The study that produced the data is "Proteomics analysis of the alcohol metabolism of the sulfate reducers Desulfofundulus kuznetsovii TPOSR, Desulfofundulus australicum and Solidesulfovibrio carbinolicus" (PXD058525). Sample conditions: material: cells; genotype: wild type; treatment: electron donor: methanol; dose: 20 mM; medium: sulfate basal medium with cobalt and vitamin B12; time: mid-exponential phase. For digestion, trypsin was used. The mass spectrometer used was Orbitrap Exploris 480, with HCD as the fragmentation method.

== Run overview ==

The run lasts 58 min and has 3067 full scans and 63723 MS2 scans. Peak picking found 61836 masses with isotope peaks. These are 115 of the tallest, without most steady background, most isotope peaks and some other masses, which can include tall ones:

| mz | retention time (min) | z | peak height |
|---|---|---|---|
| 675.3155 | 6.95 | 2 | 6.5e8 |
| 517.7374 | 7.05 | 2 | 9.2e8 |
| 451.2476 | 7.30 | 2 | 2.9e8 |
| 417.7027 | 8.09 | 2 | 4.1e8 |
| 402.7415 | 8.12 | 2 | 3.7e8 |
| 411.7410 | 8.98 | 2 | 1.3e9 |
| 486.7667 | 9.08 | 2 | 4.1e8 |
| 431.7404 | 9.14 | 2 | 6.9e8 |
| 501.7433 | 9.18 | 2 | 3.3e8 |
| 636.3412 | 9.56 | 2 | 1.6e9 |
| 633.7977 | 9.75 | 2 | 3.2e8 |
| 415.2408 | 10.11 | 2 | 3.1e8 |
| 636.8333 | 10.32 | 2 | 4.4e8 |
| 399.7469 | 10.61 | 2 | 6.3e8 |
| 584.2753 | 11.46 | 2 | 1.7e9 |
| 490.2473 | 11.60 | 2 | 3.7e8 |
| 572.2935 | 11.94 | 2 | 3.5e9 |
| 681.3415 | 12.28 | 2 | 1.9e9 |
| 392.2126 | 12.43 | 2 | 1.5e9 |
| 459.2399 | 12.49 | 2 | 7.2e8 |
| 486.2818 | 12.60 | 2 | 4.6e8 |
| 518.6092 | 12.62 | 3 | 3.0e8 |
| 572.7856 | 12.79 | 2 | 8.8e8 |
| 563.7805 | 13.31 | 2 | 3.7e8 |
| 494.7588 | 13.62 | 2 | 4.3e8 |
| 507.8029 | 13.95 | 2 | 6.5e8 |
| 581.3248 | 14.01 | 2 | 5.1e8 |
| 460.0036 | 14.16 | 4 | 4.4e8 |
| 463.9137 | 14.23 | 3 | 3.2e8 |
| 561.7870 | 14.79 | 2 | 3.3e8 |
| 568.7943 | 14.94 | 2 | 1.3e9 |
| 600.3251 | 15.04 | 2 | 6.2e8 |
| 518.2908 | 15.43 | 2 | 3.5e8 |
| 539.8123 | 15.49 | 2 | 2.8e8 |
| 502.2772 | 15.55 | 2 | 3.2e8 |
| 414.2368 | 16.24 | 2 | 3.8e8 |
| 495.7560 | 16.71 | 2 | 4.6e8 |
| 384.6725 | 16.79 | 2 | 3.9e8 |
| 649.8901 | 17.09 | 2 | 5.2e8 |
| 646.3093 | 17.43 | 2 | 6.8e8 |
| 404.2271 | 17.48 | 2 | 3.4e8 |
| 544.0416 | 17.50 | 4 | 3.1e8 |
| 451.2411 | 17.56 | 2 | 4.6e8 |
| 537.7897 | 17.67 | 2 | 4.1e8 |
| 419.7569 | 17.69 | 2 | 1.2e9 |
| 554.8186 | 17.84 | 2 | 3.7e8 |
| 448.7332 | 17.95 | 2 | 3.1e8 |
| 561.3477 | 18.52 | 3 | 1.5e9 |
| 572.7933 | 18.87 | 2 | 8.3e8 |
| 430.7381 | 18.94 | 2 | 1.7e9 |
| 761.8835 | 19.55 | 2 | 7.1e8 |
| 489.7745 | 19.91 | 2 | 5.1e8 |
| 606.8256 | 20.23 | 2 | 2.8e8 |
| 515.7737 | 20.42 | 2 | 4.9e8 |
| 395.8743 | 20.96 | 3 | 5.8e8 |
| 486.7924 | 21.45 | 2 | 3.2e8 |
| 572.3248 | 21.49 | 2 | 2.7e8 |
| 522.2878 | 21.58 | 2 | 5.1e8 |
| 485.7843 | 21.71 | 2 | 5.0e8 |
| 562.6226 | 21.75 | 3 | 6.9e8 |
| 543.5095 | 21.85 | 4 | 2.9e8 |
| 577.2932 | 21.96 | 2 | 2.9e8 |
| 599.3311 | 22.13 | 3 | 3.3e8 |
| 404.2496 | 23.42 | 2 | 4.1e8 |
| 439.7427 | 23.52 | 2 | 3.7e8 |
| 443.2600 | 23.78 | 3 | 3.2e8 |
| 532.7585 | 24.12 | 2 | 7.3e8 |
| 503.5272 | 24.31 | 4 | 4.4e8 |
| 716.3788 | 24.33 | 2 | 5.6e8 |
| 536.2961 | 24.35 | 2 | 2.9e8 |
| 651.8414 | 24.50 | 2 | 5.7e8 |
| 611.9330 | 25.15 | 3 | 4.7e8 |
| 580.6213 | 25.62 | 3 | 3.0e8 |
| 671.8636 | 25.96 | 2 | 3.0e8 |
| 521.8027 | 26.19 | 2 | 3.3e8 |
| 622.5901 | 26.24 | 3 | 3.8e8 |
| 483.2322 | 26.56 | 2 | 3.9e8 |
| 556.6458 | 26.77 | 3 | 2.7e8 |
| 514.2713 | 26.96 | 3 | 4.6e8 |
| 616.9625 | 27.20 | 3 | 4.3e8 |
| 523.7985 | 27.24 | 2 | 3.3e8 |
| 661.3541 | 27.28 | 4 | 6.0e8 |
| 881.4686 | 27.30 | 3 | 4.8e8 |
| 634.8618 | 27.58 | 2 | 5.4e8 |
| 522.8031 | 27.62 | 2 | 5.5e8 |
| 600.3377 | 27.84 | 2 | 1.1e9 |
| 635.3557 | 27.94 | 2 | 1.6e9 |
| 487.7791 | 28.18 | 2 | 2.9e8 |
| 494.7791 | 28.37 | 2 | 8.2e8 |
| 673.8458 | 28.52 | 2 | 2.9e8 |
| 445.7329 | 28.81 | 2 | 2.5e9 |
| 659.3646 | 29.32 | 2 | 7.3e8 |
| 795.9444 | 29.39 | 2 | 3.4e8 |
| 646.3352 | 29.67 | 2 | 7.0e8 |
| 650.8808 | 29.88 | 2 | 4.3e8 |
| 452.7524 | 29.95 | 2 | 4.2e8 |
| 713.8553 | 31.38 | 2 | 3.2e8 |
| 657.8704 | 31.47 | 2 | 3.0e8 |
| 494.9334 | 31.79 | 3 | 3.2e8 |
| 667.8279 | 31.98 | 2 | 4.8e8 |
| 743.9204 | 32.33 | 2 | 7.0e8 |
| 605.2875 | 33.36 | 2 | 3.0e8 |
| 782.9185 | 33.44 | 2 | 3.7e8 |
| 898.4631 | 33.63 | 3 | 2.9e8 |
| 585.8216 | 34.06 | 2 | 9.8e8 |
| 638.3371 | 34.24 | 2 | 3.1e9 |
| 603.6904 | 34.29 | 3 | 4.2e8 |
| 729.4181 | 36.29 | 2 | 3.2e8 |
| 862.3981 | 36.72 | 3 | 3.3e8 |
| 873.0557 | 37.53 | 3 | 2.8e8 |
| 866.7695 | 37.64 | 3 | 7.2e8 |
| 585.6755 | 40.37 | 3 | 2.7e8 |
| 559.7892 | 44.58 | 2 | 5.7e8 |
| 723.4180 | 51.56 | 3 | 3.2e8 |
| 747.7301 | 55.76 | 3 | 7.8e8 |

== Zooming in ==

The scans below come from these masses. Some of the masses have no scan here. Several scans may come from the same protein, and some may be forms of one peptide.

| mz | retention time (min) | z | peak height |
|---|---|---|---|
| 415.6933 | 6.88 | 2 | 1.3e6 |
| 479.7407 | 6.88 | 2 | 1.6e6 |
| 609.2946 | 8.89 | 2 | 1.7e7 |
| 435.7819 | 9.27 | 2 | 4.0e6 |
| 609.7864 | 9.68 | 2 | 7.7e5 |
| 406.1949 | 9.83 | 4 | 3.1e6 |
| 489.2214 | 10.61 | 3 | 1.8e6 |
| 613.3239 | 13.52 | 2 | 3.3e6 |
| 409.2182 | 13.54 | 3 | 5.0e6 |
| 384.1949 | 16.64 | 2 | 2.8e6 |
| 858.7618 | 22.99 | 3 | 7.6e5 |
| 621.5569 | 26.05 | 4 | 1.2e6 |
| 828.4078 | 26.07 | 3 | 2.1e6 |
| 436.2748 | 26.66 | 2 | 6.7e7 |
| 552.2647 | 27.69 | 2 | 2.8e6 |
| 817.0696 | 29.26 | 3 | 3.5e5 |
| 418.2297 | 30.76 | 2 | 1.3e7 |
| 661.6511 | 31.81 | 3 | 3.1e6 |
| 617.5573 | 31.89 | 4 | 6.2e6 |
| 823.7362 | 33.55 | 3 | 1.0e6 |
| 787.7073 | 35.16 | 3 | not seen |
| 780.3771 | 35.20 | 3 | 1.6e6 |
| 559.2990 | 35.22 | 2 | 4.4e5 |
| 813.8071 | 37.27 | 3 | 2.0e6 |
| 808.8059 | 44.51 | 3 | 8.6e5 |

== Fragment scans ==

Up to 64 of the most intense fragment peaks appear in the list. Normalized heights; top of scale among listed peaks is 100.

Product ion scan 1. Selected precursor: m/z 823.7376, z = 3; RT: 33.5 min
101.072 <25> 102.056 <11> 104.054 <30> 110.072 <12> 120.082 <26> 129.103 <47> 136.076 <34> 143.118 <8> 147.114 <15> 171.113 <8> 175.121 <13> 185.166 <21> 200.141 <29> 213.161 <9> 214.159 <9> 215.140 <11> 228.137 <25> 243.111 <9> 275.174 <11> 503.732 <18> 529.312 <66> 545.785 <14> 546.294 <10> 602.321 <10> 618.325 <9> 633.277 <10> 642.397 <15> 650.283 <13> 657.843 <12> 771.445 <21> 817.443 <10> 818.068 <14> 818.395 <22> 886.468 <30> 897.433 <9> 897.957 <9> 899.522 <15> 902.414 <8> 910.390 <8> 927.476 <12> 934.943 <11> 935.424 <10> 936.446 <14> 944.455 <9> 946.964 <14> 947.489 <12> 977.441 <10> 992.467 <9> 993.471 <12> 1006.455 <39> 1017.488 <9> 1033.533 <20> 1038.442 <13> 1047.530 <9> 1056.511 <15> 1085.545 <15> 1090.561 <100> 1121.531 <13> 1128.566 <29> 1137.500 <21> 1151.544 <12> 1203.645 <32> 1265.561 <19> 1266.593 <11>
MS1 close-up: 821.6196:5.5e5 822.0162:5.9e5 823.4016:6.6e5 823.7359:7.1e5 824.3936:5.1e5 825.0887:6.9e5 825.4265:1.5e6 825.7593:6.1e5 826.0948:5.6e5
Possible identities: {"NLEKDGYN(deam)AMQIGFDEIPERK as its M+1 isotope": "high"}
Explained peaks: Imm-Q = 101.072, Imm-E = 102.056, Imm-M = 104.054, Imm-F = 120.082, y1-H2O = 129.103, Imm-Y = 136.076, int(IG-CO) = 143.118, y1 = 147.114, int(IG) = 171.113, a2 = 200.141, b2 = 228.137, b9^2+ = 503.732, y4 = 529.312, y9^2+ = 545.785, y10^2+ = 602.321, b11^2+ = 633.277, y5 = 642.397, y11-NH3^2+ = 657.843, y6 = 771.445, y7 = 886.468, y15-H2O^2+ = 897.433, y16^2+ = 934.943, b8 = 935.424, y17^2+ = 992.467, b9 = 1006.455, y8 = 1033.533, y18^2+ = 1056.511, y9 = 1090.561, b10 = 1137.500, y10 = 1203.645, b11 = 1265.561

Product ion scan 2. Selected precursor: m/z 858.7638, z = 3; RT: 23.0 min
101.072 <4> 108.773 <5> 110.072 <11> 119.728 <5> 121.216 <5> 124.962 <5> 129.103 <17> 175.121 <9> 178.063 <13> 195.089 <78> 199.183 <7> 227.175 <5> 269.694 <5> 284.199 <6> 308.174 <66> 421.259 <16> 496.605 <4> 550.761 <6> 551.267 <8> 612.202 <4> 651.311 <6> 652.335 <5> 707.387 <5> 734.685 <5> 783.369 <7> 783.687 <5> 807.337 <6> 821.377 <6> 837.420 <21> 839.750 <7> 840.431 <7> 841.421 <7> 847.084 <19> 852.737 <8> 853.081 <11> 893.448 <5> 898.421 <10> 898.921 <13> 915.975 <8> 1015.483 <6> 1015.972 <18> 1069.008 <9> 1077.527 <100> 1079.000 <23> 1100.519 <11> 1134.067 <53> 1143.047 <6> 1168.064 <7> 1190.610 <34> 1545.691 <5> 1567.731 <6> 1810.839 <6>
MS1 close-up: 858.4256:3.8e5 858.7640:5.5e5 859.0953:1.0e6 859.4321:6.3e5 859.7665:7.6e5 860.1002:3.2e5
Possible identities: no peptide assigned

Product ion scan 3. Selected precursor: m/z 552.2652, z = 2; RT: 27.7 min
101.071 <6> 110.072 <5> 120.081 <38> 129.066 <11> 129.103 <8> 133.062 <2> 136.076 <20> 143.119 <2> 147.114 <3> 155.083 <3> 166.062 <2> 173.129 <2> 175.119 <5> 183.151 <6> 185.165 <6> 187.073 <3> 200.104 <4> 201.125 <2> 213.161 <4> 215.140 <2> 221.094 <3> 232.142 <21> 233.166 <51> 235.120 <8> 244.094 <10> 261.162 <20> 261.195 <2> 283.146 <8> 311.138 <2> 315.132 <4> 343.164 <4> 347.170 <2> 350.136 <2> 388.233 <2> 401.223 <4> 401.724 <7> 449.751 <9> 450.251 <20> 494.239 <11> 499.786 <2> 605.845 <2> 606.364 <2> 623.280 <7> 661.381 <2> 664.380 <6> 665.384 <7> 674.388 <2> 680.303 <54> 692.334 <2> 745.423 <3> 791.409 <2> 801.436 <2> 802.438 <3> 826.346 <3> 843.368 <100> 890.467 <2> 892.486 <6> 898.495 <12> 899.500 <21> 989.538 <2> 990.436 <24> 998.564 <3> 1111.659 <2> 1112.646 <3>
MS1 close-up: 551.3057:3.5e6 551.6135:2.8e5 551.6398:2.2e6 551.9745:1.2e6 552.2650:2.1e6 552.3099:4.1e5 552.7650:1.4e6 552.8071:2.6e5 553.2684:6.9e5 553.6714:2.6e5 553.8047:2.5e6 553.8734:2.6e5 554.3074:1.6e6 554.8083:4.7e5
Possible identities: {"IFYGEFDGR": "very high"}
Explained peaks: Imm-F = 120.081, Imm-Y = 136.076, y1 = 175.119, int(GE) = 187.073, int(YG) = 221.094, y2 = 232.142, a2 = 233.166, b2 = 261.162, y3 = 347.170, int(YGE) = 350.136, y4 = 494.239, y5 = 623.280, y6 = 680.303, y7-NH3 = 826.346, y7 = 843.368, y8 = 990.436
Probably co-isolated: AGADQVLVPHLYGGVR, 3+, precursor 551.31. Ions: b2 = 129.066, b3 = 200.104, b4 = 315.132, y4 = 388.233, y6 = 664.380, y7 = 801.436, y8 = 898.495

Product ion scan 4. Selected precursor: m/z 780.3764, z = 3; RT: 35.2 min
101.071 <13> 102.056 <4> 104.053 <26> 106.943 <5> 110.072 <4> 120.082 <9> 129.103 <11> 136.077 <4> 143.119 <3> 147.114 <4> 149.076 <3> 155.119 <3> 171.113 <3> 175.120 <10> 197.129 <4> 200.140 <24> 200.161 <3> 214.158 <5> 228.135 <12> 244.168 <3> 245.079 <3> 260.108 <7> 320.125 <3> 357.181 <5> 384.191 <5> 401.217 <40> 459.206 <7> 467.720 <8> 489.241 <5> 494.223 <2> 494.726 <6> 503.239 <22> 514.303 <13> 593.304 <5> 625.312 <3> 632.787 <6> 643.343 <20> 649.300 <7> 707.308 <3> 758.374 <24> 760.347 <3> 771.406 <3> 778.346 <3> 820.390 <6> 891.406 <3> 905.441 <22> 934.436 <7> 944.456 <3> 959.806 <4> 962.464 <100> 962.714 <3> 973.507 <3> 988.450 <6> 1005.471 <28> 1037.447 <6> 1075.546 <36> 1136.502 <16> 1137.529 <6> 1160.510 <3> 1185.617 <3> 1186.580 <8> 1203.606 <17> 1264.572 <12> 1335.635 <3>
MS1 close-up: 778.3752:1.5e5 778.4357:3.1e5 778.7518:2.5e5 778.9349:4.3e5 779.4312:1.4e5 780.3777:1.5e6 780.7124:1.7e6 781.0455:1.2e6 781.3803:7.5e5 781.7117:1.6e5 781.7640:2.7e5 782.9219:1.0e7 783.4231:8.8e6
Possible identities: {"NLEKDGYNAMQIGFDEIPER": "very high"}
Explained peaks: Imm-Q = 101.071, Imm-E = 102.056, Imm-M = 104.053, Imm-F = 120.082, Imm-Y = 136.077, int(IG-CO) = 143.119, int(IG) = 171.113, y1 = 175.120, a2 = 200.140, b2 = 228.135, int(DE) = 245.079, int(MQ) = 260.108, int(GFD) = 320.125, b3 = 357.181, y3-NH3 = 384.191, y3 = 401.217, b8-NH3^2+ = 459.206, b8^2+ = 467.720, b9-NH3^2+ = 494.726, b9^2+ = 503.239, y4 = 514.303, y10-H2O^2+ = 593.304, b11^2+ = 632.787, y5 = 643.343, y6 = 758.374, b7 = 820.390, y7 = 905.441, b8 = 934.436, y8-H2O = 944.456, y8 = 962.464, b9-NH3 = 988.450, b9 = 1005.471, y9 = 1075.546, b10 = 1136.502, y10-NH3 = 1186.580, y10 = 1203.606, b11 = 1264.572

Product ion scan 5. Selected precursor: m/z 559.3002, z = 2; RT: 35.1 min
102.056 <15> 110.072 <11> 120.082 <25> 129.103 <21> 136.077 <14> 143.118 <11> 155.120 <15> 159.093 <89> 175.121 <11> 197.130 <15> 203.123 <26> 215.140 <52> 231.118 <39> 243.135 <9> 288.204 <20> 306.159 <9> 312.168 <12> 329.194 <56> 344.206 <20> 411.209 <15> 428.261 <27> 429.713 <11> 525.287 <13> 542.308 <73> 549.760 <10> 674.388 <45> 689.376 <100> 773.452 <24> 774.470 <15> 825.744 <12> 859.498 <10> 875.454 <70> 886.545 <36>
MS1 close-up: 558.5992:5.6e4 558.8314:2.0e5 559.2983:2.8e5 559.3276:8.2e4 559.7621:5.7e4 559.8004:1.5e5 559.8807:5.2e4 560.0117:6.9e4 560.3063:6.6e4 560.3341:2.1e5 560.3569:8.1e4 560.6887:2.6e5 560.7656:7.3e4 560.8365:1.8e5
Possible identities: {"ELWFNVPGR": "very high"}
Explained peaks: a1 = 102.056, Imm-F = 120.082, Imm-W = 159.093, y1 = 175.121, int(VP) = 197.130, a2 = 215.140, b2 = 243.135, y3-NH3 = 312.168, y3 = 329.194, b3-H2O = 411.209, y4 = 428.261, y7-NH3^2+ = 429.713, y5-NH3 = 525.287, y5 = 542.308, y6 = 689.376, y7 = 875.454

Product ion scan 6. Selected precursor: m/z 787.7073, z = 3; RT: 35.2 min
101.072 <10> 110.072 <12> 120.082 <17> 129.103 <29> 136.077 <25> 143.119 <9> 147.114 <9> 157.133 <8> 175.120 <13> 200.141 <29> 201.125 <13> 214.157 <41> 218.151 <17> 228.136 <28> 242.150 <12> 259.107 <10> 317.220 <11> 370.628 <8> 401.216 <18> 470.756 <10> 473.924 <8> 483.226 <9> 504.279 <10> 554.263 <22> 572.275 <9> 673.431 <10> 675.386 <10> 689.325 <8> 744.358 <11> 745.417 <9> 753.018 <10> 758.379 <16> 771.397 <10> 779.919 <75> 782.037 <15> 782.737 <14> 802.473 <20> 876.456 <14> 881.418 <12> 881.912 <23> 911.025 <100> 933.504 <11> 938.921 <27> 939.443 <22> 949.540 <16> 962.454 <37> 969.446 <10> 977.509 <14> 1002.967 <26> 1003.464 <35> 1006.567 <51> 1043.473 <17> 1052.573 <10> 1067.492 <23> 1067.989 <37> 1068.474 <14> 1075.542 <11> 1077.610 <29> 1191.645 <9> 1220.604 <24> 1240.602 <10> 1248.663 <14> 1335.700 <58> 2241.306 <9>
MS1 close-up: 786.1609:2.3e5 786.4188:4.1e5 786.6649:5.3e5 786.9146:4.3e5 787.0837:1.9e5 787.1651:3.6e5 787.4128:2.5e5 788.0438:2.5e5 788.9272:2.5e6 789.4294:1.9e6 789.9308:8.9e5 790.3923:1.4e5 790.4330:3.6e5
Possible identities: {"NLEKDGYNAMQIGFDEIPER with a sodium ion in place of a proton (+21.982 Da); the site is not settled": "low"}
Explained peaks: Imm-Q = 101.072, Imm-F = 120.082, Imm-Y = 136.077, y1 = 175.120, a2 = 200.141, b2 = 228.136, y3 = 401.216, y6 = 758.379, prec-NH3^3+ = 782.037, y16^2+ = 938.921, y8 = 962.454, y17^2+ = 1002.967, y17^2+ isotope = 1003.464, y18^2+ = 1067.492, y18^2+ isotope = 1067.989, y9 = 1075.542

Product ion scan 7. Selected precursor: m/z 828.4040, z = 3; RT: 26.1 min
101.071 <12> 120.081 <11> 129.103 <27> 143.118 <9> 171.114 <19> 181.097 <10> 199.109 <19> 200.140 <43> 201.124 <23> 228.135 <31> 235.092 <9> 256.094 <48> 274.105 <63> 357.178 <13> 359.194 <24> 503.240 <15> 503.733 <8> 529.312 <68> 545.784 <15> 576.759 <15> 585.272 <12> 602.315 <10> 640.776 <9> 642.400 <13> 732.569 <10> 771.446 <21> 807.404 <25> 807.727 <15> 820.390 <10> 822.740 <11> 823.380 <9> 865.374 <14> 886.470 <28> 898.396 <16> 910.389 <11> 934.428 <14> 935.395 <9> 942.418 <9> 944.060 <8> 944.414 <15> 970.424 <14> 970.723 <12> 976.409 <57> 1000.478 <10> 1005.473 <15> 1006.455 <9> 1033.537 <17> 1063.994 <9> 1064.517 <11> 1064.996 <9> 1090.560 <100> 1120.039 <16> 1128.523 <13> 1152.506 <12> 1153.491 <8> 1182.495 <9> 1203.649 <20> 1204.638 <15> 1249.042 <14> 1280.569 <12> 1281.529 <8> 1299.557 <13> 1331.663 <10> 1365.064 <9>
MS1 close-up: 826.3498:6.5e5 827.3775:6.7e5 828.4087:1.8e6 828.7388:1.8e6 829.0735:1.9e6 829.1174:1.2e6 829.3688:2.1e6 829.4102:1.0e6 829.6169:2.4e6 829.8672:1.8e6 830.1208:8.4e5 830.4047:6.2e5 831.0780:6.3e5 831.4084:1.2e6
Against scan 4, the neutral mass is about 144.08 Da heavier. The peaks in common include that scan's b2, b3, b7, b8, b9 and b9^2+. Moved by the same mass: that scan's b10 to 1280.569 (b11 here).
Possible identities: {"NLEKDGYNAM(ox)QIGFDEIPERK": "very high"}
Explained peaks: Imm-Q = 101.071, Imm-F = 120.081, y1-H2O = 129.103, int(IG-CO) = 143.118, int(IG) = 171.114, a2 = 200.140, b2 = 228.135, b3 = 357.178, b9^2+ = 503.240, y4 = 529.312, y9^2+ = 545.784, b10^2+ = 576.759, b11^2+ = 640.776, y5 = 642.400, y6 = 771.446, b7 = 820.390, prec-NH3^3+ = 822.740, y7 = 886.470, b8 = 934.428, b9 = 1005.473, y8 = 1033.537, y9 = 1090.560, y19-NH3^2+ = 1120.039, b10 = 1152.506, y10 = 1203.649, b11 = 1280.569

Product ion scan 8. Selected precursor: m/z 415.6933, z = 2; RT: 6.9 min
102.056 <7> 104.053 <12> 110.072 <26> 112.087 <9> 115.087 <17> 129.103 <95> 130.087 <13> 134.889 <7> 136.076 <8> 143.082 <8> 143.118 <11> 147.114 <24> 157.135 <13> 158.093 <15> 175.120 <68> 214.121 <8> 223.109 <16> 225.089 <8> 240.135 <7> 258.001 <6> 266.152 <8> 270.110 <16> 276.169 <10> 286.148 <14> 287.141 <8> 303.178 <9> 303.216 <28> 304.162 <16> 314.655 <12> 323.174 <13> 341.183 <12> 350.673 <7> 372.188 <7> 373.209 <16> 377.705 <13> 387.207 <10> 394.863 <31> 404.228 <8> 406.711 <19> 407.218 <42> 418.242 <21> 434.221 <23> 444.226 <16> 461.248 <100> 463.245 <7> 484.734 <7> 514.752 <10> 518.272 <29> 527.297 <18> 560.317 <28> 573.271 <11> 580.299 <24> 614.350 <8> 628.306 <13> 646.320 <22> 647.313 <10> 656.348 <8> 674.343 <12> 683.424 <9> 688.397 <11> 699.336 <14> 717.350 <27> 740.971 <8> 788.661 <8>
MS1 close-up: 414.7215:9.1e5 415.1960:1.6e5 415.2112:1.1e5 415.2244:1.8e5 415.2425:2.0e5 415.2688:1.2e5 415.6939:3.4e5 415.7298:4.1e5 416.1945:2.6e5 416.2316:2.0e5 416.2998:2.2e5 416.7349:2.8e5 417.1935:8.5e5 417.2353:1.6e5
Possible identities: {"MAGHMGAR": "high"}
Explained peaks: Imm-M = 104.053, Imm-H = 110.072, Imm-R-NH3 = 112.087, y1-NH3 = 158.093, y1 = 175.120, y5^2+ = 286.148, y3 = 303.178, y6^2+ = 314.655, y4 = 434.221, y6 = 628.306, y7 = 699.336

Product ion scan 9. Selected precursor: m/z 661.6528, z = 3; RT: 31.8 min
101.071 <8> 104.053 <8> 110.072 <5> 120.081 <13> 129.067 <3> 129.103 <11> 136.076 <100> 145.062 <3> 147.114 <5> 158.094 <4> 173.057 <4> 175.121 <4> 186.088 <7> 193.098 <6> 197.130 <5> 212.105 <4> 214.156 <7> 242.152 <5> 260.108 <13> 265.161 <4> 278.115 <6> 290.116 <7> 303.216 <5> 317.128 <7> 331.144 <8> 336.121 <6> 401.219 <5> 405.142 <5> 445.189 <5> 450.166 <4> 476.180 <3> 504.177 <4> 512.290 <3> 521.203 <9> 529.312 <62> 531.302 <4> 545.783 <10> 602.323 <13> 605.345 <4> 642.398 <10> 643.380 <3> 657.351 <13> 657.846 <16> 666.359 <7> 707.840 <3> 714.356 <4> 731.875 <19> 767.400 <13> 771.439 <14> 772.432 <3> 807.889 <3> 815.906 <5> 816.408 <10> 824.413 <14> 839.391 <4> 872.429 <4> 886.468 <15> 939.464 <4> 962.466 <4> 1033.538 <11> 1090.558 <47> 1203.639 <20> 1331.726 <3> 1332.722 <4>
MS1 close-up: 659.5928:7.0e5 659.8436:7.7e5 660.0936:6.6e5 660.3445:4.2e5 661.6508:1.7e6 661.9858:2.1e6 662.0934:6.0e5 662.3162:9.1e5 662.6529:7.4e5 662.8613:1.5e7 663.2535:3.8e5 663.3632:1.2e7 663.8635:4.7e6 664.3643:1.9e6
Relative to scan 7, this peptide measures about 500.25 Da lighter. Recurring here: scan 7's y4, y5, y6, y7, y8, y9, y9^2+ and y10.
Possible identities: {"DGYNAMQIGFDEIPERK": "very high"}
Explained peaks: Imm-Q = 101.071, Imm-M = 104.053, Imm-F = 120.081, y1-H2O = 129.103, Imm-Y = 136.076, a2 = 145.062, y1 = 147.114, int(NA-CO) = 158.094, b2 = 173.057, int(NA) = 186.088, int(QI-CO) = 214.156, int(QI) = 242.152, int(MQ) = 260.108, y4^2+ = 265.161, int(YN) = 278.115, y2 = 303.216, int(NAM) = 317.128, int(AMQ) = 331.144, b3 = 336.121, int(NAMQ) = 445.189, b4 = 450.166, b5-NH3 = 504.177, y4-NH3 = 512.290, b5 = 521.203, y4 = 529.312, y9^2+ = 545.783, y10^2+ = 602.323, y5 = 642.398, y11-H2O^2+ = 657.351, y11-NH3^2+ = 657.846, y11^2+ = 666.359, y12^2+ = 731.875, y13^2+ = 767.400, y6 = 771.439, y14-NH3^2+ = 815.906, y14-NH3^2+ isotope = 816.408, y14^2+ = 824.413, y7 = 886.468, y8 = 1033.538, y9 = 1090.558, y10 = 1203.639

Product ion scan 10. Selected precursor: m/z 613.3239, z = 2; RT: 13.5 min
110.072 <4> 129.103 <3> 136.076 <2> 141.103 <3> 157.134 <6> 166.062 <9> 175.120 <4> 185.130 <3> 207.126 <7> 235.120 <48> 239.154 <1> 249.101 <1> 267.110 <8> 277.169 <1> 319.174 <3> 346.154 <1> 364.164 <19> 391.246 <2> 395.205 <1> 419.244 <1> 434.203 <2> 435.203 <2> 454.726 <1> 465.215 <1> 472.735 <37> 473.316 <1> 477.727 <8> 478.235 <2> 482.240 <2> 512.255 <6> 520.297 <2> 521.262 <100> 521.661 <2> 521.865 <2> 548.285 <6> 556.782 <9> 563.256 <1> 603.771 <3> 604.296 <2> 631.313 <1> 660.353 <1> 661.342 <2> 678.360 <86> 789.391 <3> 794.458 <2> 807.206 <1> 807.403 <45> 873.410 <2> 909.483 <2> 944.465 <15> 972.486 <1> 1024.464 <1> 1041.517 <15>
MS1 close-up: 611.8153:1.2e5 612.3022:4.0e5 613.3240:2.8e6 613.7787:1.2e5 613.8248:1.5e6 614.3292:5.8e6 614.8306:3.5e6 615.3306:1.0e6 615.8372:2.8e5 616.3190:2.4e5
Possible identities: {"LAPHEPVSGYR": "very high"}
Explained peaks: Imm-H = 110.072, Imm-Y = 136.076, a2 = 157.134, y1 = 175.120, b2 = 185.130, int(PH-CO) = 207.126, int(PH) = 235.120, int(HE-H2O) = 249.101, int(HE) = 267.110, int(PHE-H2O) = 346.154, int(PHE) = 364.164, a4 = 391.246, y3 = 395.205, b4 = 419.244, int(APHE) = 435.203, y4-NH3 = 465.215, y8^2+ = 472.735, y4 = 482.240, y9-H2O^2+ = 512.255, y9^2+ = 521.262, b5 = 548.285, y10^2+ = 556.782, y6-H2O = 660.353, y6 = 678.360, y7-H2O = 789.391, y7 = 807.403, y8 = 944.465, y9 = 1041.517

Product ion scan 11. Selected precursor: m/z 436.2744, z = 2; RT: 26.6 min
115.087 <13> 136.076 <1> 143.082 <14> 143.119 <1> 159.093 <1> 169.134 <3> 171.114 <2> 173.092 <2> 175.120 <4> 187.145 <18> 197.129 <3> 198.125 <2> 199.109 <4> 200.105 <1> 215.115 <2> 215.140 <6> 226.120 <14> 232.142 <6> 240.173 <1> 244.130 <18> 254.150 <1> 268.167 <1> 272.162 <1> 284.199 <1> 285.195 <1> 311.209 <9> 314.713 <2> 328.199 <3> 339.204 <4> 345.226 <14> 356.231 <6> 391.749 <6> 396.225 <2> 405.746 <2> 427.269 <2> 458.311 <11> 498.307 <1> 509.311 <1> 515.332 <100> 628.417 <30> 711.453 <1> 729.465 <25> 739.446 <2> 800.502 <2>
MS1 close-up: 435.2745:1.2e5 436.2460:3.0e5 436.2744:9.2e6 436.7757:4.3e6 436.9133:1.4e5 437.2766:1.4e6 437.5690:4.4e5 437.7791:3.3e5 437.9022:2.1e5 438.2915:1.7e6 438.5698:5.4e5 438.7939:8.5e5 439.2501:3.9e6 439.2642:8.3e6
Possible identities: {"AATLGILGR": "very high"}
Explained peaks: a2 = 115.087, b2 = 143.082, int(LG-CO) = 143.119, int(LG) = 171.114, int(AT) = 173.092, y1 = 175.120, int(TL-CO) = 187.145, int(TL-H2O) = 197.129, y2-NH3 = 215.115, int(TL) = 215.140, b3-H2O = 226.120, y2 = 232.142, b3 = 244.130, int(TLG-H2O) = 254.150, int(TLG) = 272.162, int(LGI) = 284.199, y6^2+ = 314.713, y3-NH3 = 328.199, b4-H2O = 339.204, y3 = 345.226, y7-H2O^2+ = 356.231, y8-H2O^2+ = 391.749, b5-H2O = 396.225, prec-H2O^2+ = 427.269, y4 = 458.311, y5-NH3 = 498.307, b6-H2O = 509.311, y5 = 515.332, y6 = 628.417, y7-H2O = 711.453, y7 = 729.465, y8 = 800.502

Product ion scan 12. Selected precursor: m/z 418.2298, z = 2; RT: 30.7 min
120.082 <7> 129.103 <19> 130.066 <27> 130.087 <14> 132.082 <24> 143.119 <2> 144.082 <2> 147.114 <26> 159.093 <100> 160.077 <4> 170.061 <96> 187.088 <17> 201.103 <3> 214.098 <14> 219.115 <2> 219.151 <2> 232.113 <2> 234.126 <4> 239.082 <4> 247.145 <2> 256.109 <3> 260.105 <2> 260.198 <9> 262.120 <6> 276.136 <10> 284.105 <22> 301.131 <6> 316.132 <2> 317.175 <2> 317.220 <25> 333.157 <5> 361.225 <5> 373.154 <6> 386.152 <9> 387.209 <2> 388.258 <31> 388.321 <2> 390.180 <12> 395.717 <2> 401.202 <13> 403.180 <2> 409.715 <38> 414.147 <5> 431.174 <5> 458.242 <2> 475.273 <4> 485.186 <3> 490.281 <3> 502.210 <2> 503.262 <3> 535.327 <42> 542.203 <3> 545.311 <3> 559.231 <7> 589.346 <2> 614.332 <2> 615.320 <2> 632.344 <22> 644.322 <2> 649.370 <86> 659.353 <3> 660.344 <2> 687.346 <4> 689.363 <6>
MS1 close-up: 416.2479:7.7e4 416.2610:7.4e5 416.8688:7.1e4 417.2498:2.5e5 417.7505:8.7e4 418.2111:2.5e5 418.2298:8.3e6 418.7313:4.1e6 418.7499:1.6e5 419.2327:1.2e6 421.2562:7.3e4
Possible identities: {"WNFAGLK": "very high"}
Explained peaks: Imm-F = 120.082, y1-H2O = 129.103, y1-NH3 = 130.087, y1 = 147.114, Imm-W = 159.093, int(FA) = 219.115, int(NF-CO) = 234.126, y2 = 260.198, int(NF) = 262.120, int(FAG) = 276.136, b2-NH3 = 284.105, b2 = 301.131, y3 = 317.220, int(NFA) = 333.157, y4 = 388.258, int(NFAG) = 390.180, prec-NH3^2+ = 409.715, b3-NH3 = 431.174, b4-NH3 = 502.210, y5 = 535.327, b5-NH3 = 559.231, y6-NH3 = 632.344, y6 = 649.370

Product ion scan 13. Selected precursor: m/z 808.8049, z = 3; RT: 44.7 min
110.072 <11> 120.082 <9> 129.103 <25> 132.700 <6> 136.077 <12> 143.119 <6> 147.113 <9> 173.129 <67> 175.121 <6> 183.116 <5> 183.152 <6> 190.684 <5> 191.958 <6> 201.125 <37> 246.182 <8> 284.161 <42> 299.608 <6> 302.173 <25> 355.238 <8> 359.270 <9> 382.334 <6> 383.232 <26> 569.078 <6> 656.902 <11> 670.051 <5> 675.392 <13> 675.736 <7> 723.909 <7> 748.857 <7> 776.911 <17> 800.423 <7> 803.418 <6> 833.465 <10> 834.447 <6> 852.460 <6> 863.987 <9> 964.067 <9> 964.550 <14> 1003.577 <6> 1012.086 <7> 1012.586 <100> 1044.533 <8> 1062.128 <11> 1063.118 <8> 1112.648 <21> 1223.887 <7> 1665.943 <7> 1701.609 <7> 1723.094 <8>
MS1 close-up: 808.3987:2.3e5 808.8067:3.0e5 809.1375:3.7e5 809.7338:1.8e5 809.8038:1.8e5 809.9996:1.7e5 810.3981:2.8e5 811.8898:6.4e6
Possible identities: {"TVTVPSITVVDVRPEMN(deam)LILVK": "low"}
Explained peaks: y1-H2O = 129.103, y1 = 147.113, a2 = 173.129, b2-H2O = 183.116, b2 = 201.125, y2 = 246.182, b3-H2O = 284.161, b3 = 302.173, y3 = 359.270, b4-H2O = 383.232, y11^2+ = 656.902, b13-H2O^2+ = 675.392, b14-H2O^2+ = 723.909, y15^2+ = 863.987, y17^2+ = 964.067, y18-H2O^2+ = 1003.577, y18^2+ = 1012.586, y19^2+ = 1062.128, y20^2+ = 1112.648

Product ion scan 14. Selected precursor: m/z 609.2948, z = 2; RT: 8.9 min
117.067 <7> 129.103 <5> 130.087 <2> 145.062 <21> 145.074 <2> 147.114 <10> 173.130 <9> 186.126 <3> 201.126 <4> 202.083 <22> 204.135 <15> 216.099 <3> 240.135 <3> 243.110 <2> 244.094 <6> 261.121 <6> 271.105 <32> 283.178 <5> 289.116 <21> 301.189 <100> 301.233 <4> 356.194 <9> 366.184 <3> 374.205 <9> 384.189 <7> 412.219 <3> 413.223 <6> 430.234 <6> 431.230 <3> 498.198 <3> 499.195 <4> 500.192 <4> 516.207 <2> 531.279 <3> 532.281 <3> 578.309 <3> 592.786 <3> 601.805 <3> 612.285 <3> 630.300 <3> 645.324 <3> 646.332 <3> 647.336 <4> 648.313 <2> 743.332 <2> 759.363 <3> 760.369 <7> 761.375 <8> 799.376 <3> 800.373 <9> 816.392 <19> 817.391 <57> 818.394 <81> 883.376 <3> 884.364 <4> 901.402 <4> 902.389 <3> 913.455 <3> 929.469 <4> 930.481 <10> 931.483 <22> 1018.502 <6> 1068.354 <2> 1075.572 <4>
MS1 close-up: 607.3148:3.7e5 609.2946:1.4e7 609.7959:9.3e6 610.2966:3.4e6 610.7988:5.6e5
Possible identities: {"SGGSIGNNTEPGK": "very high"}
Explained peaks: a2 = 117.067, y1-H2O = 129.103, y1-NH3 = 130.087, b2 = 145.062, y1 = 147.114, int(SI-CO) = 173.130, y2-H2O = 186.126, int(SI) = 201.126, b3 = 202.083, y2 = 204.135, int(NT) = 216.099, a4 = 261.121, b4-H2O = 271.105, y3-H2O = 283.178, b4 = 289.116, y3 = 301.189, b5-H2O = 384.189, y4-H2O = 412.219, y4 = 430.234, y5 = 531.279, y6 = 645.324, y7 = 759.363, y8 = 816.392, y9 = 929.469

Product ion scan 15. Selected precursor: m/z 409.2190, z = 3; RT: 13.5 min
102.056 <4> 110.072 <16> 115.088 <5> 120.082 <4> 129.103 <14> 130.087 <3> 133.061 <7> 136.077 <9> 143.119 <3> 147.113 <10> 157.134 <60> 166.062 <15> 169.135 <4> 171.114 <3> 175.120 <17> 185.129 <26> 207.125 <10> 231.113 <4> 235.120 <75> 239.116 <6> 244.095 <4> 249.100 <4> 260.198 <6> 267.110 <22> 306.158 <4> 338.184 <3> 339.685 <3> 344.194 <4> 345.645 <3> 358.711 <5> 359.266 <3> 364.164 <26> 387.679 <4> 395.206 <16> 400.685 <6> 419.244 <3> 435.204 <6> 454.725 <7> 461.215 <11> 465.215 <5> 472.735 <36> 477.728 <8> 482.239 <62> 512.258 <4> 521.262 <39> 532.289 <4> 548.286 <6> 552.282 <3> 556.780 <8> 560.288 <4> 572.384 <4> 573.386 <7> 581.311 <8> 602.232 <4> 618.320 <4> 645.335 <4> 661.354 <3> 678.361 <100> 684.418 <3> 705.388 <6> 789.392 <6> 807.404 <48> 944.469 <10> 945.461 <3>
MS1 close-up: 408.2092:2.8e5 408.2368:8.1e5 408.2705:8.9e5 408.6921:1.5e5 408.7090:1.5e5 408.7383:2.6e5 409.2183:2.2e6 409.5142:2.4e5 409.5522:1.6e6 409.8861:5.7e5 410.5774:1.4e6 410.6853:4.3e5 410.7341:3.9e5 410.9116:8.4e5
Same neutral mass as scan 10, in a different charge state and at about the same time. Recurring here: that scan's y3, y4, y6, y7, y8, y8^2+, y9^2+ and y10^2+.
Possible identities: {"LAPHEPVSGYR": "very high"}
Explained peaks: Imm-E = 102.056, Imm-H = 110.072, Imm-Y = 136.077, a2 = 157.134, y1 = 175.120, b2 = 185.129, int(PH-CO) = 207.125, int(PH) = 235.120, int(HE-CO) = 239.116, int(HE-H2O) = 249.100, int(HE) = 267.110, int(APH) = 306.158, y2 = 338.184, y6^2+ = 339.685, int(PHE) = 364.164, y3 = 395.206, b4 = 419.244, int(APHE) = 435.204, int(PHEP) = 461.215, y4-NH3 = 465.215, y8^2+ = 472.735, y4 = 482.239, y9-H2O^2+ = 512.258, y9^2+ = 521.262, b5 = 548.286, y10^2+ = 556.780, int(PHEPV) = 560.288, y5 = 581.311, b6 = 645.335, y6 = 678.361, y7-H2O = 789.392, y7 = 807.404, y8 = 944.469

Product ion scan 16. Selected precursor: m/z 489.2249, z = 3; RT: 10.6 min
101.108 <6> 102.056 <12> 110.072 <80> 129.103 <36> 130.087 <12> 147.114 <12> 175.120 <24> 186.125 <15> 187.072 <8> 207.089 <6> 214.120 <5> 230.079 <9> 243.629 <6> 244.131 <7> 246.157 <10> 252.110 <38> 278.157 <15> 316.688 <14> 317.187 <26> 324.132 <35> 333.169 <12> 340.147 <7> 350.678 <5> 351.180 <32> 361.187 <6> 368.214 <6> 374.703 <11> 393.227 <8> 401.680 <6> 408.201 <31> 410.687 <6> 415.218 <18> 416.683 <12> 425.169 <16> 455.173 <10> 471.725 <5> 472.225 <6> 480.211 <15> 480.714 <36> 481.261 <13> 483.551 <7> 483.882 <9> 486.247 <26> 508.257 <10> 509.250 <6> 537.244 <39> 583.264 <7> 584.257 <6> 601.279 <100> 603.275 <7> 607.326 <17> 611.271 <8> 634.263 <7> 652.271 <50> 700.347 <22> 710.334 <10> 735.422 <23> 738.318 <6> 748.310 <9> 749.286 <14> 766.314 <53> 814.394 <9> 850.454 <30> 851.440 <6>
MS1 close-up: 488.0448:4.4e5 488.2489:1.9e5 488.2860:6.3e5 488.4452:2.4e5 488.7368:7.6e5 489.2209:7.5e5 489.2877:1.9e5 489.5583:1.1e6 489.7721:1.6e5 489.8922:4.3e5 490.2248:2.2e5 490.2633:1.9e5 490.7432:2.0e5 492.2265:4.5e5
Possible identities: {"HNVGEDNVDAHMK": "very high"}
Explained peaks: Imm-K = 101.108, Imm-E = 102.056, Imm-H = 110.072, y1-H2O = 129.103, y1-NH3 = 130.087, y1 = 147.114, int(NV-CO) = 186.125, int(GE) = 187.072, int(NV) = 214.120, int(DN) = 230.079, y4^2+ = 243.629, b2 = 252.110, y2 = 278.157, int(DAH) = 324.132, b3-H2O = 333.169, int(AHM) = 340.147, y6^2+ = 350.678, b3 = 351.180, b4 = 408.201, y3 = 415.218, int(DAHM) = 455.173, prec-NH3^3+ = 483.551, prec-NH3^3+ isotope = 483.882, y4 = 486.247, a5 = 509.250, b5 = 537.244, y5-H2O = 583.264, y5-NH3 = 584.257, y5 = 601.279, b6-H2O = 634.263, b6 = 652.271, y6 = 700.347, a7 = 738.318, b7-H2O = 748.310, b7-NH3 = 749.286, b7 = 766.314, y7 = 814.394

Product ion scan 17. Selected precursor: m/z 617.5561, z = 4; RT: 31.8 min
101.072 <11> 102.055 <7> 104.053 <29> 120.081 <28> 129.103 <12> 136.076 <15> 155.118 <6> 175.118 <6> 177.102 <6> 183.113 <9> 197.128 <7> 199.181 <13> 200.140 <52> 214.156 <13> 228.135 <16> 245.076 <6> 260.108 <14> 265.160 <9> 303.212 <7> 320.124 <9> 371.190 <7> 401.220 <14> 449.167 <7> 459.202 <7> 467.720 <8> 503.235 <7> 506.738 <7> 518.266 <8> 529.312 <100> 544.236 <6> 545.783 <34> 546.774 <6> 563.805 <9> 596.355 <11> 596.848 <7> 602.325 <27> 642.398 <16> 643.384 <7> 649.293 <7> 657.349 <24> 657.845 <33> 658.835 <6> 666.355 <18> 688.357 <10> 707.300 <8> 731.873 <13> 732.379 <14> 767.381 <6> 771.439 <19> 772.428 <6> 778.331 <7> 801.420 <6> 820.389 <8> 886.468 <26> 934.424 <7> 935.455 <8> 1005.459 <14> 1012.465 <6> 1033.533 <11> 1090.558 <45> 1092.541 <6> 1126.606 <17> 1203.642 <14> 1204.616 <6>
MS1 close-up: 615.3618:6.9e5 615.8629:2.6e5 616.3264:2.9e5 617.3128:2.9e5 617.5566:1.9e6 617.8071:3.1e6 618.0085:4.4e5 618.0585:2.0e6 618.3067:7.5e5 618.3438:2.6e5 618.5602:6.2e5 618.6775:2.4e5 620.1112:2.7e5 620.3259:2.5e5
Against scan 7, the neutral mass is about 15.99 Da lighter. Shared peaks include that scan's y4, y5, y6, y7, y8, y9, y9^2+ and y10.
Possible identities: {"NLEKDGYNAMQIGFDEIPERK": "very high"}
Explained peaks: Imm-Q = 101.072, Imm-E = 102.055, Imm-M = 104.053, Imm-F = 120.081, y1-H2O = 129.103, Imm-Y = 136.076, a2 = 200.140, b2 = 228.135, int(DE) = 245.076, int(MQ) = 260.108, y4^2+ = 265.160, y2 = 303.212, int(GFD) = 320.124, int(GFDE) = 449.167, b8-NH3^2+ = 459.202, b8^2+ = 467.720, b9^2+ = 503.235, y4 = 529.312, y9^2+ = 545.783, y10^2+ = 602.325, y5 = 642.398, y11-H2O^2+ = 657.349, y11-NH3^2+ = 657.845, y11^2+ = 666.355, y12^2+ = 731.873, y12^2+ isotope = 732.379, y6 = 771.439, b7 = 820.389, y7 = 886.468, b8 = 934.424, b9 = 1005.459, y8 = 1033.533, y9 = 1090.558, y10 = 1203.642

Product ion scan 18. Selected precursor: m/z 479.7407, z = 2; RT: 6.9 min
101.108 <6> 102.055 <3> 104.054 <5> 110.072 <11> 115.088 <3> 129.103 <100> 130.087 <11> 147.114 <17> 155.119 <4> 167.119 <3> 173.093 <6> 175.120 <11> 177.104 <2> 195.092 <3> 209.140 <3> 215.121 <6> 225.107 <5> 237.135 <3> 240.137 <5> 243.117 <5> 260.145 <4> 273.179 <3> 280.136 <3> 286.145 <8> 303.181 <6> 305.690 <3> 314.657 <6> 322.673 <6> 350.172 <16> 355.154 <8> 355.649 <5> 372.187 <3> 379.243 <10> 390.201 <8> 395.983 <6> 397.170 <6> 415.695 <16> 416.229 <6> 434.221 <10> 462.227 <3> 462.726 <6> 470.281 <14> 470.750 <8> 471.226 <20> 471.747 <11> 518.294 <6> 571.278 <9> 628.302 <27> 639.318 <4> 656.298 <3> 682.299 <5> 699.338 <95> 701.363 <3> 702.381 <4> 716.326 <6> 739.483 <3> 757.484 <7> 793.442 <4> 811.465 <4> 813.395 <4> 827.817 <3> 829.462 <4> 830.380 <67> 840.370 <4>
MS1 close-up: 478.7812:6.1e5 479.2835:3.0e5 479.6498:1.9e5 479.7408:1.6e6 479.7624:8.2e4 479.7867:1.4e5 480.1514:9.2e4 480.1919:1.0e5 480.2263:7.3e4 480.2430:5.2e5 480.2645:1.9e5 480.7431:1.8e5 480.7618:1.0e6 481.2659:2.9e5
Compared with scan 8, this peptide measures about 128.09 Da heavier. The peaks in common include that scan's y1, y3, y4, y5^2+, y6, y6^2+ and y7.
Possible identities: {"KMAGHMGAR": "very high"}
Explained peaks: a1 = 101.108, Imm-M = 104.054, Imm-H = 110.072, y1 = 175.120, b2-NH3 = 243.117, b2 = 260.145, y5^2+ = 286.145, y3 = 303.181, y6^2+ = 314.657, y7^2+ = 350.172, int(MAGH) = 397.170, y8^2+ = 415.695, y4 = 434.221, prec-NH3^2+ = 471.226, y5 = 571.278, y6 = 628.302, b6 = 656.298, y7 = 699.338, y8 = 830.380

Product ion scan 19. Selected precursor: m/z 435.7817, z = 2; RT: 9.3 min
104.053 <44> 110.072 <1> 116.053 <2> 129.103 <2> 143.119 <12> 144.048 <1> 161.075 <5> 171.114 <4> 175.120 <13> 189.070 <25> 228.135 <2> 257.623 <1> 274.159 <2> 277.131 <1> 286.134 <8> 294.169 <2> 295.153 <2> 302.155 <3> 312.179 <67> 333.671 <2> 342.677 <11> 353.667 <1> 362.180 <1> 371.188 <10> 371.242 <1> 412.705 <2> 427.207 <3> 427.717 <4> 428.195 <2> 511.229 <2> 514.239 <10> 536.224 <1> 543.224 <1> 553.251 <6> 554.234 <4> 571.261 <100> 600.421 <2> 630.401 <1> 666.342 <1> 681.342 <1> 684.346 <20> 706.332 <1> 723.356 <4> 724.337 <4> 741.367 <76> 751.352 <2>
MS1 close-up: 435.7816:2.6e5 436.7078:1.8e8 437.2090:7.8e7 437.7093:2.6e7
Possible identities: {"NGVVVVRK": "low"}
Explained peaks: y1-H2O = 129.103, y5 = 600.421
Probably co-isolated: MGIGSDHR, 2+, precursor 436.71. Ions: y1 = 175.120, b2 = 189.070, b3 = 302.155, y2 = 312.179, y3 = 427.207, y4 = 514.239, y5 = 571.261, y6 = 684.346, y7 = 741.367

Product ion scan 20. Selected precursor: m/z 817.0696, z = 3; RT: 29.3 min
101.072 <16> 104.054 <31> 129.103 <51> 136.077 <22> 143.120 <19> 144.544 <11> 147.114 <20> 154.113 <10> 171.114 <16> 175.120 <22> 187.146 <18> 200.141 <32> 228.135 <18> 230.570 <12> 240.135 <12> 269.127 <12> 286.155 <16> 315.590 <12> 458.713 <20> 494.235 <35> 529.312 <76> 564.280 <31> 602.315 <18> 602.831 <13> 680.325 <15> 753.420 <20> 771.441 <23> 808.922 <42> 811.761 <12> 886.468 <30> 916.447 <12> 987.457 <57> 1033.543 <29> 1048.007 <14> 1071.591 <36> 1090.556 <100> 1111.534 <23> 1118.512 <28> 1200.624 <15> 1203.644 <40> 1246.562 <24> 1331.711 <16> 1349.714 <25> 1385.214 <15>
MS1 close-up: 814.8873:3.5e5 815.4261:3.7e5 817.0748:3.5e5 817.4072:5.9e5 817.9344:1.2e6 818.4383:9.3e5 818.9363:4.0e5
Against scan 17, the neutral mass is about 18.01 Da lighter. Shared peaks include that scan's b2, y4, y6, y7, y8, y9, y10 and y10^2+. Shifted by that mass, divided by the ion's charge: that scan's b8^2+ to 458.713, b9 to 987.457, b9^2+ to 494.235.
Possible identities: {"NLEKD(-h2o)GYNAMQIGFDEIPERK": "moderate", "NLE(-h2o)KDGYNAMQIGFDEIPERK": "very low"}
The doubt is over which residue is modified.
Explained peaks, assuming the first: Imm-Q = 101.072, Imm-M = 104.054, y1-H2O = 129.103, Imm-Y = 136.077, int(IG-CO) = 143.120, y1 = 147.114, int(IG) = 171.114, a2 = 200.141, b2 = 228.135, int(ER) = 286.155, b8^2+ = 458.713, b9^2+ = 494.235, y4 = 529.312, b5-H2O = 564.280, y10^2+ = 602.315, b12^2+ = 680.325, y6-H2O = 753.420, y6 = 771.441, y7 = 886.468, b9 = 987.457, y8 = 1033.543, y9 = 1090.556, y19^2+ = 1111.534, b10 = 1118.512, y10 = 1203.644, b11 = 1246.562, y11 = 1331.711

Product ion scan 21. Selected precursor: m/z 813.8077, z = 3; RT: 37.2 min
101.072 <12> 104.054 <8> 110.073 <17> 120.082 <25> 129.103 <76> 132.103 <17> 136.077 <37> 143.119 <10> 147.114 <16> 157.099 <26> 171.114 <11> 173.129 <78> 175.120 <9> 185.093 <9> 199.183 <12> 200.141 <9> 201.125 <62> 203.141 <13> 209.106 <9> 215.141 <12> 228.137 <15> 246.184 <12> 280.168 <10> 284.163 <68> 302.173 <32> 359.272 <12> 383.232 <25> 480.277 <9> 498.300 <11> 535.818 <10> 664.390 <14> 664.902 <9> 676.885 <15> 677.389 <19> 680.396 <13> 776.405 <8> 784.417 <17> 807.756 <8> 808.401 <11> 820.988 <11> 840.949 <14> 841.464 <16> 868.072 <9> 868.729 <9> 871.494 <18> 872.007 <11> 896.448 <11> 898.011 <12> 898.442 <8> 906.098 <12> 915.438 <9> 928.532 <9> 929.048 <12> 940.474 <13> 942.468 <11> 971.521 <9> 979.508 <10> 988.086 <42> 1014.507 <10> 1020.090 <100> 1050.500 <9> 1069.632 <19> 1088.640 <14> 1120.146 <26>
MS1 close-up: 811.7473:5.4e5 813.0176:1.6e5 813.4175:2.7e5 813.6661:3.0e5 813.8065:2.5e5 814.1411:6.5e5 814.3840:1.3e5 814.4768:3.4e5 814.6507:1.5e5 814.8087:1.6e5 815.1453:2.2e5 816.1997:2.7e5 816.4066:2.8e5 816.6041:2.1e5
Possible identities: {"TVTVPSITVVDVRPEM(ox)NLILVK": "high"}
Explained peaks: Imm-M = 104.054, y1-H2O = 129.103, y1 = 147.114, int(PS-CO) = 157.099, a2 = 173.129, int(PS) = 185.093, int(NL-CO) = 200.141, b2 = 201.125, int(IT) = 215.141, int(NL) = 228.137, y2 = 246.184, b3-H2O = 284.163, b3 = 302.173, y3 = 359.272, b4-H2O = 383.232, b5-H2O = 480.277, b5 = 498.300, y11^2+ = 664.390, b7-H2O = 680.396, y14^2+ = 820.988, y15^2+ = 871.494, y18-CH4SO^2+ = 988.086, y18^2+ = 1020.090, y19^2+ = 1069.632, y20^2+ = 1120.146

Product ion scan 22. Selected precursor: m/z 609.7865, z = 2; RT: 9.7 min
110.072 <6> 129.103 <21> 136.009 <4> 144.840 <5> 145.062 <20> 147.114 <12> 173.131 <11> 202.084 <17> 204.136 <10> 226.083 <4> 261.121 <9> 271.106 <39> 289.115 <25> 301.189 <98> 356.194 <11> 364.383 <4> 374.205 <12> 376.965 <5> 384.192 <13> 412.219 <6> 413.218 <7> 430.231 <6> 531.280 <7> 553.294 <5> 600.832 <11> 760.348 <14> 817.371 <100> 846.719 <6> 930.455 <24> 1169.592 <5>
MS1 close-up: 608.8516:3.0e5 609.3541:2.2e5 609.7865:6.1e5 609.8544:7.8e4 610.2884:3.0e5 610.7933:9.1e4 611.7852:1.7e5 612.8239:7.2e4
Compared with scan 14, the neutral mass is about 0.98 Da heavier. Shared peaks include that scan's b2, b3, b4, y1, y2, y3, y4 and y5. Moved by the same mass: scan 14's y7 to 760.348, y8 to 817.371, y9 to 930.455.
Possible identities: {"SGGSIGNN(deam)TEPGK": "low", "SGGSIGN(deam)NTEPGK": "low"}
The doubt is over which residue is modified.
Explained peaks, assuming the first: y1-H2O = 129.103, b2 = 145.062, y1 = 147.114, b3 = 202.084, y2 = 204.136, a4 = 261.121, b4-H2O = 271.106, b4 = 289.115, y3 = 301.189, b5-H2O = 384.192, y4-H2O = 412.219, y4 = 430.231, y5 = 531.280, y7 = 760.348, y8 = 817.371, y9 = 930.455

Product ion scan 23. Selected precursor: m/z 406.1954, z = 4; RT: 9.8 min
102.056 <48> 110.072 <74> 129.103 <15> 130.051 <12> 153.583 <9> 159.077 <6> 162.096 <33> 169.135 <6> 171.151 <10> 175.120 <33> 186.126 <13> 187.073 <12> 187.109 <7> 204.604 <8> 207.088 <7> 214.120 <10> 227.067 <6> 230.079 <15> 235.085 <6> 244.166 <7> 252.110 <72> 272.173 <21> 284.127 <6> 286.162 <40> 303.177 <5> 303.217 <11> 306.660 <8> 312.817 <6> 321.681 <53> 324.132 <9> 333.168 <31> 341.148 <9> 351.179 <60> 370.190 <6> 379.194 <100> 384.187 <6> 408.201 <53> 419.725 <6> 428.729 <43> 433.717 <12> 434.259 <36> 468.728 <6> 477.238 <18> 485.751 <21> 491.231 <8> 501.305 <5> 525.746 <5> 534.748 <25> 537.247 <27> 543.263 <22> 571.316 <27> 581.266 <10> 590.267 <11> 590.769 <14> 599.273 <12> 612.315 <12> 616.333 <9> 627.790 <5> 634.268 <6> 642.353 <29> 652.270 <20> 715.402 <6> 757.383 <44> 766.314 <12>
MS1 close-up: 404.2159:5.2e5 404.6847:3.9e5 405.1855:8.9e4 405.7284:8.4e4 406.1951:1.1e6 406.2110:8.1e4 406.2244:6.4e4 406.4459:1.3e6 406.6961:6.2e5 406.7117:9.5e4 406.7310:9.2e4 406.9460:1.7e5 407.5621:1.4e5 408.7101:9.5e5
Relative to scan 16, this peptide measures about 156.10 Da heavier. Recurring here: that scan's b2, b3, b4, b5, b6 and b7. Moved by the same mass, divided by the ion's charge: scan 16's y1 to 303.217 (y2 here), y2 to 434.259 (y3 here), y3 to 571.316 (y4 here), y4 to 642.353 (y5 here), y4^2+ to 321.681 (y5^2+ here).
Possible identities: {"HNVGEDNVDAHMKR": "very high"}
Explained peaks: Imm-E = 102.056, Imm-H = 110.072, int(GE-CO) = 159.077, y1 = 175.120, int(NV-CO) = 186.126, int(GE) = 187.073, b4^2+ = 204.604, int(NV) = 214.120, int(DN) = 230.079, b2-NH3 = 235.085, b2 = 252.110, y4^2+ = 286.162, y2 = 303.217, y5^2+ = 321.681, int(DAH) = 324.132, b3-H2O = 333.168, b3 = 351.179, y6-H2O^2+ = 370.190, y6^2+ = 379.194, b4 = 408.201, y7-H2O^2+ = 419.725, y7^2+ = 428.729, y3 = 434.259, y8-NH3^2+ = 477.238, y8^2+ = 485.751, y9-NH3^2+ = 534.748, b5 = 537.247, y9^2+ = 543.263, y4 = 571.316, y10-NH3^2+ = 599.273, y5 = 642.353, b6 = 652.270, y6 = 757.383, b7 = 766.314

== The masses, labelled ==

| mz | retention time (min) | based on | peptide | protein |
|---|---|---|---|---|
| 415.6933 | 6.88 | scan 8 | MAGHMGAR | rplC |
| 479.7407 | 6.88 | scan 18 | KMAGHMGAR | rplC |
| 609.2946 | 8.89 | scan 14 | SGGSIGNNTEPGK | rplC |
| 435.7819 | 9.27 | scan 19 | NGVVVVRK (uncertain) | rplC, if the peptide is right |
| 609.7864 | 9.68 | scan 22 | SGGSIGNN(deam)TEPGK (site uncertain) | rplC |
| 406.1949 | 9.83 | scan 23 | HNVGEDNVDAHMKR | Secondary thiamine-phosphate synthase enzyme (A0A4P6HMR6) |
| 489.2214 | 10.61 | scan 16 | HNVGEDNVDAHMK | Secondary thiamine-phosphate synthase enzyme (A0A4P6HMR6) |
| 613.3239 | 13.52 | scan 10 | LAPHEPVSGYR | Secondary thiamine-phosphate synthase enzyme (A0A4P6HMR6) |
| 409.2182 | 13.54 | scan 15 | LAPHEPVSGYR | Secondary thiamine-phosphate synthase enzyme (A0A4P6HMR6) |
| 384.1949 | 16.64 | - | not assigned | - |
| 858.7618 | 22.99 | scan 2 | not assigned | - |
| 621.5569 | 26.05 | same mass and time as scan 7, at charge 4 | NLEKDGYNAM(ox)QIGFDEIPERK | rplC |
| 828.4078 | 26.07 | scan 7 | NLEKDGYNAM(ox)QIGFDEIPERK | rplC |
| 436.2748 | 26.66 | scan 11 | AATLGILGR | rplC |
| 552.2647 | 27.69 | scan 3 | IFYGEFDGR | Secondary thiamine-phosphate synthase enzyme (A0A4P6HMR6) |
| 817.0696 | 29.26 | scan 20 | NLEKD(-h2o)GYNAMQIGFDEIPERK (site uncertain) | rplC |
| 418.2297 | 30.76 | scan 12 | WNFAGLK | rplC |
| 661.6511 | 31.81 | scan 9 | DGYNAMQIGFDEIPERK | rplC |
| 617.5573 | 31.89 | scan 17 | NLEKDGYNAMQIGFDEIPERK | rplC |
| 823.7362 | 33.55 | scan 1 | NLEKDGYN(deam)AMQIGFDEIPERK as its M+1 isotope | rplC |
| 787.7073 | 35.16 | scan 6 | NLEKDGYNAMQIGFDEIPER plus a sodium ion in place of a proton (+21.982 Da), site not determined (only a guess) | rplC, if the peptide is right |
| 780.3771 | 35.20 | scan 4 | NLEKDGYNAMQIGFDEIPER | rplC |
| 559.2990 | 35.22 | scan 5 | ELWFNVPGR | Secondary thiamine-phosphate synthase enzyme (A0A4P6HMR6) |
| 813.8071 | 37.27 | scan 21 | TVTVPSITVVDVRPEM(ox)NLILVK | rplC |
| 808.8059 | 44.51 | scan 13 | TVTVPSITVVDVRPEMN(deam)LILVK (uncertain) | rplC, if the peptide is right |

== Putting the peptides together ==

- Scans 1, 4, 7, 8, 9, 11, 12, 14, 17, 18, 20, 21 and 22: 9 peptides of Large ribosomal subunit protein uL3 (rplC, A0A4P6HMJ8, Solidesulfovibrio carbinolicus). These scans cover residues 2-10, 42-62, 128-134, 145-157 and 163-193 of its 210 residues. Scans 6, 13 and 19 may belong here too.
- Scans 3, 5, 10, 15, 16 and 23: 5 peptides of Secondary thiamine-phosphate synthase enzyme (C3Y92_12120, A0A4P6HMR6, Solidesulfovibrio carbinolicus). These scans cover residues 7-15, 70-94 and 118-126 of its 138 residues.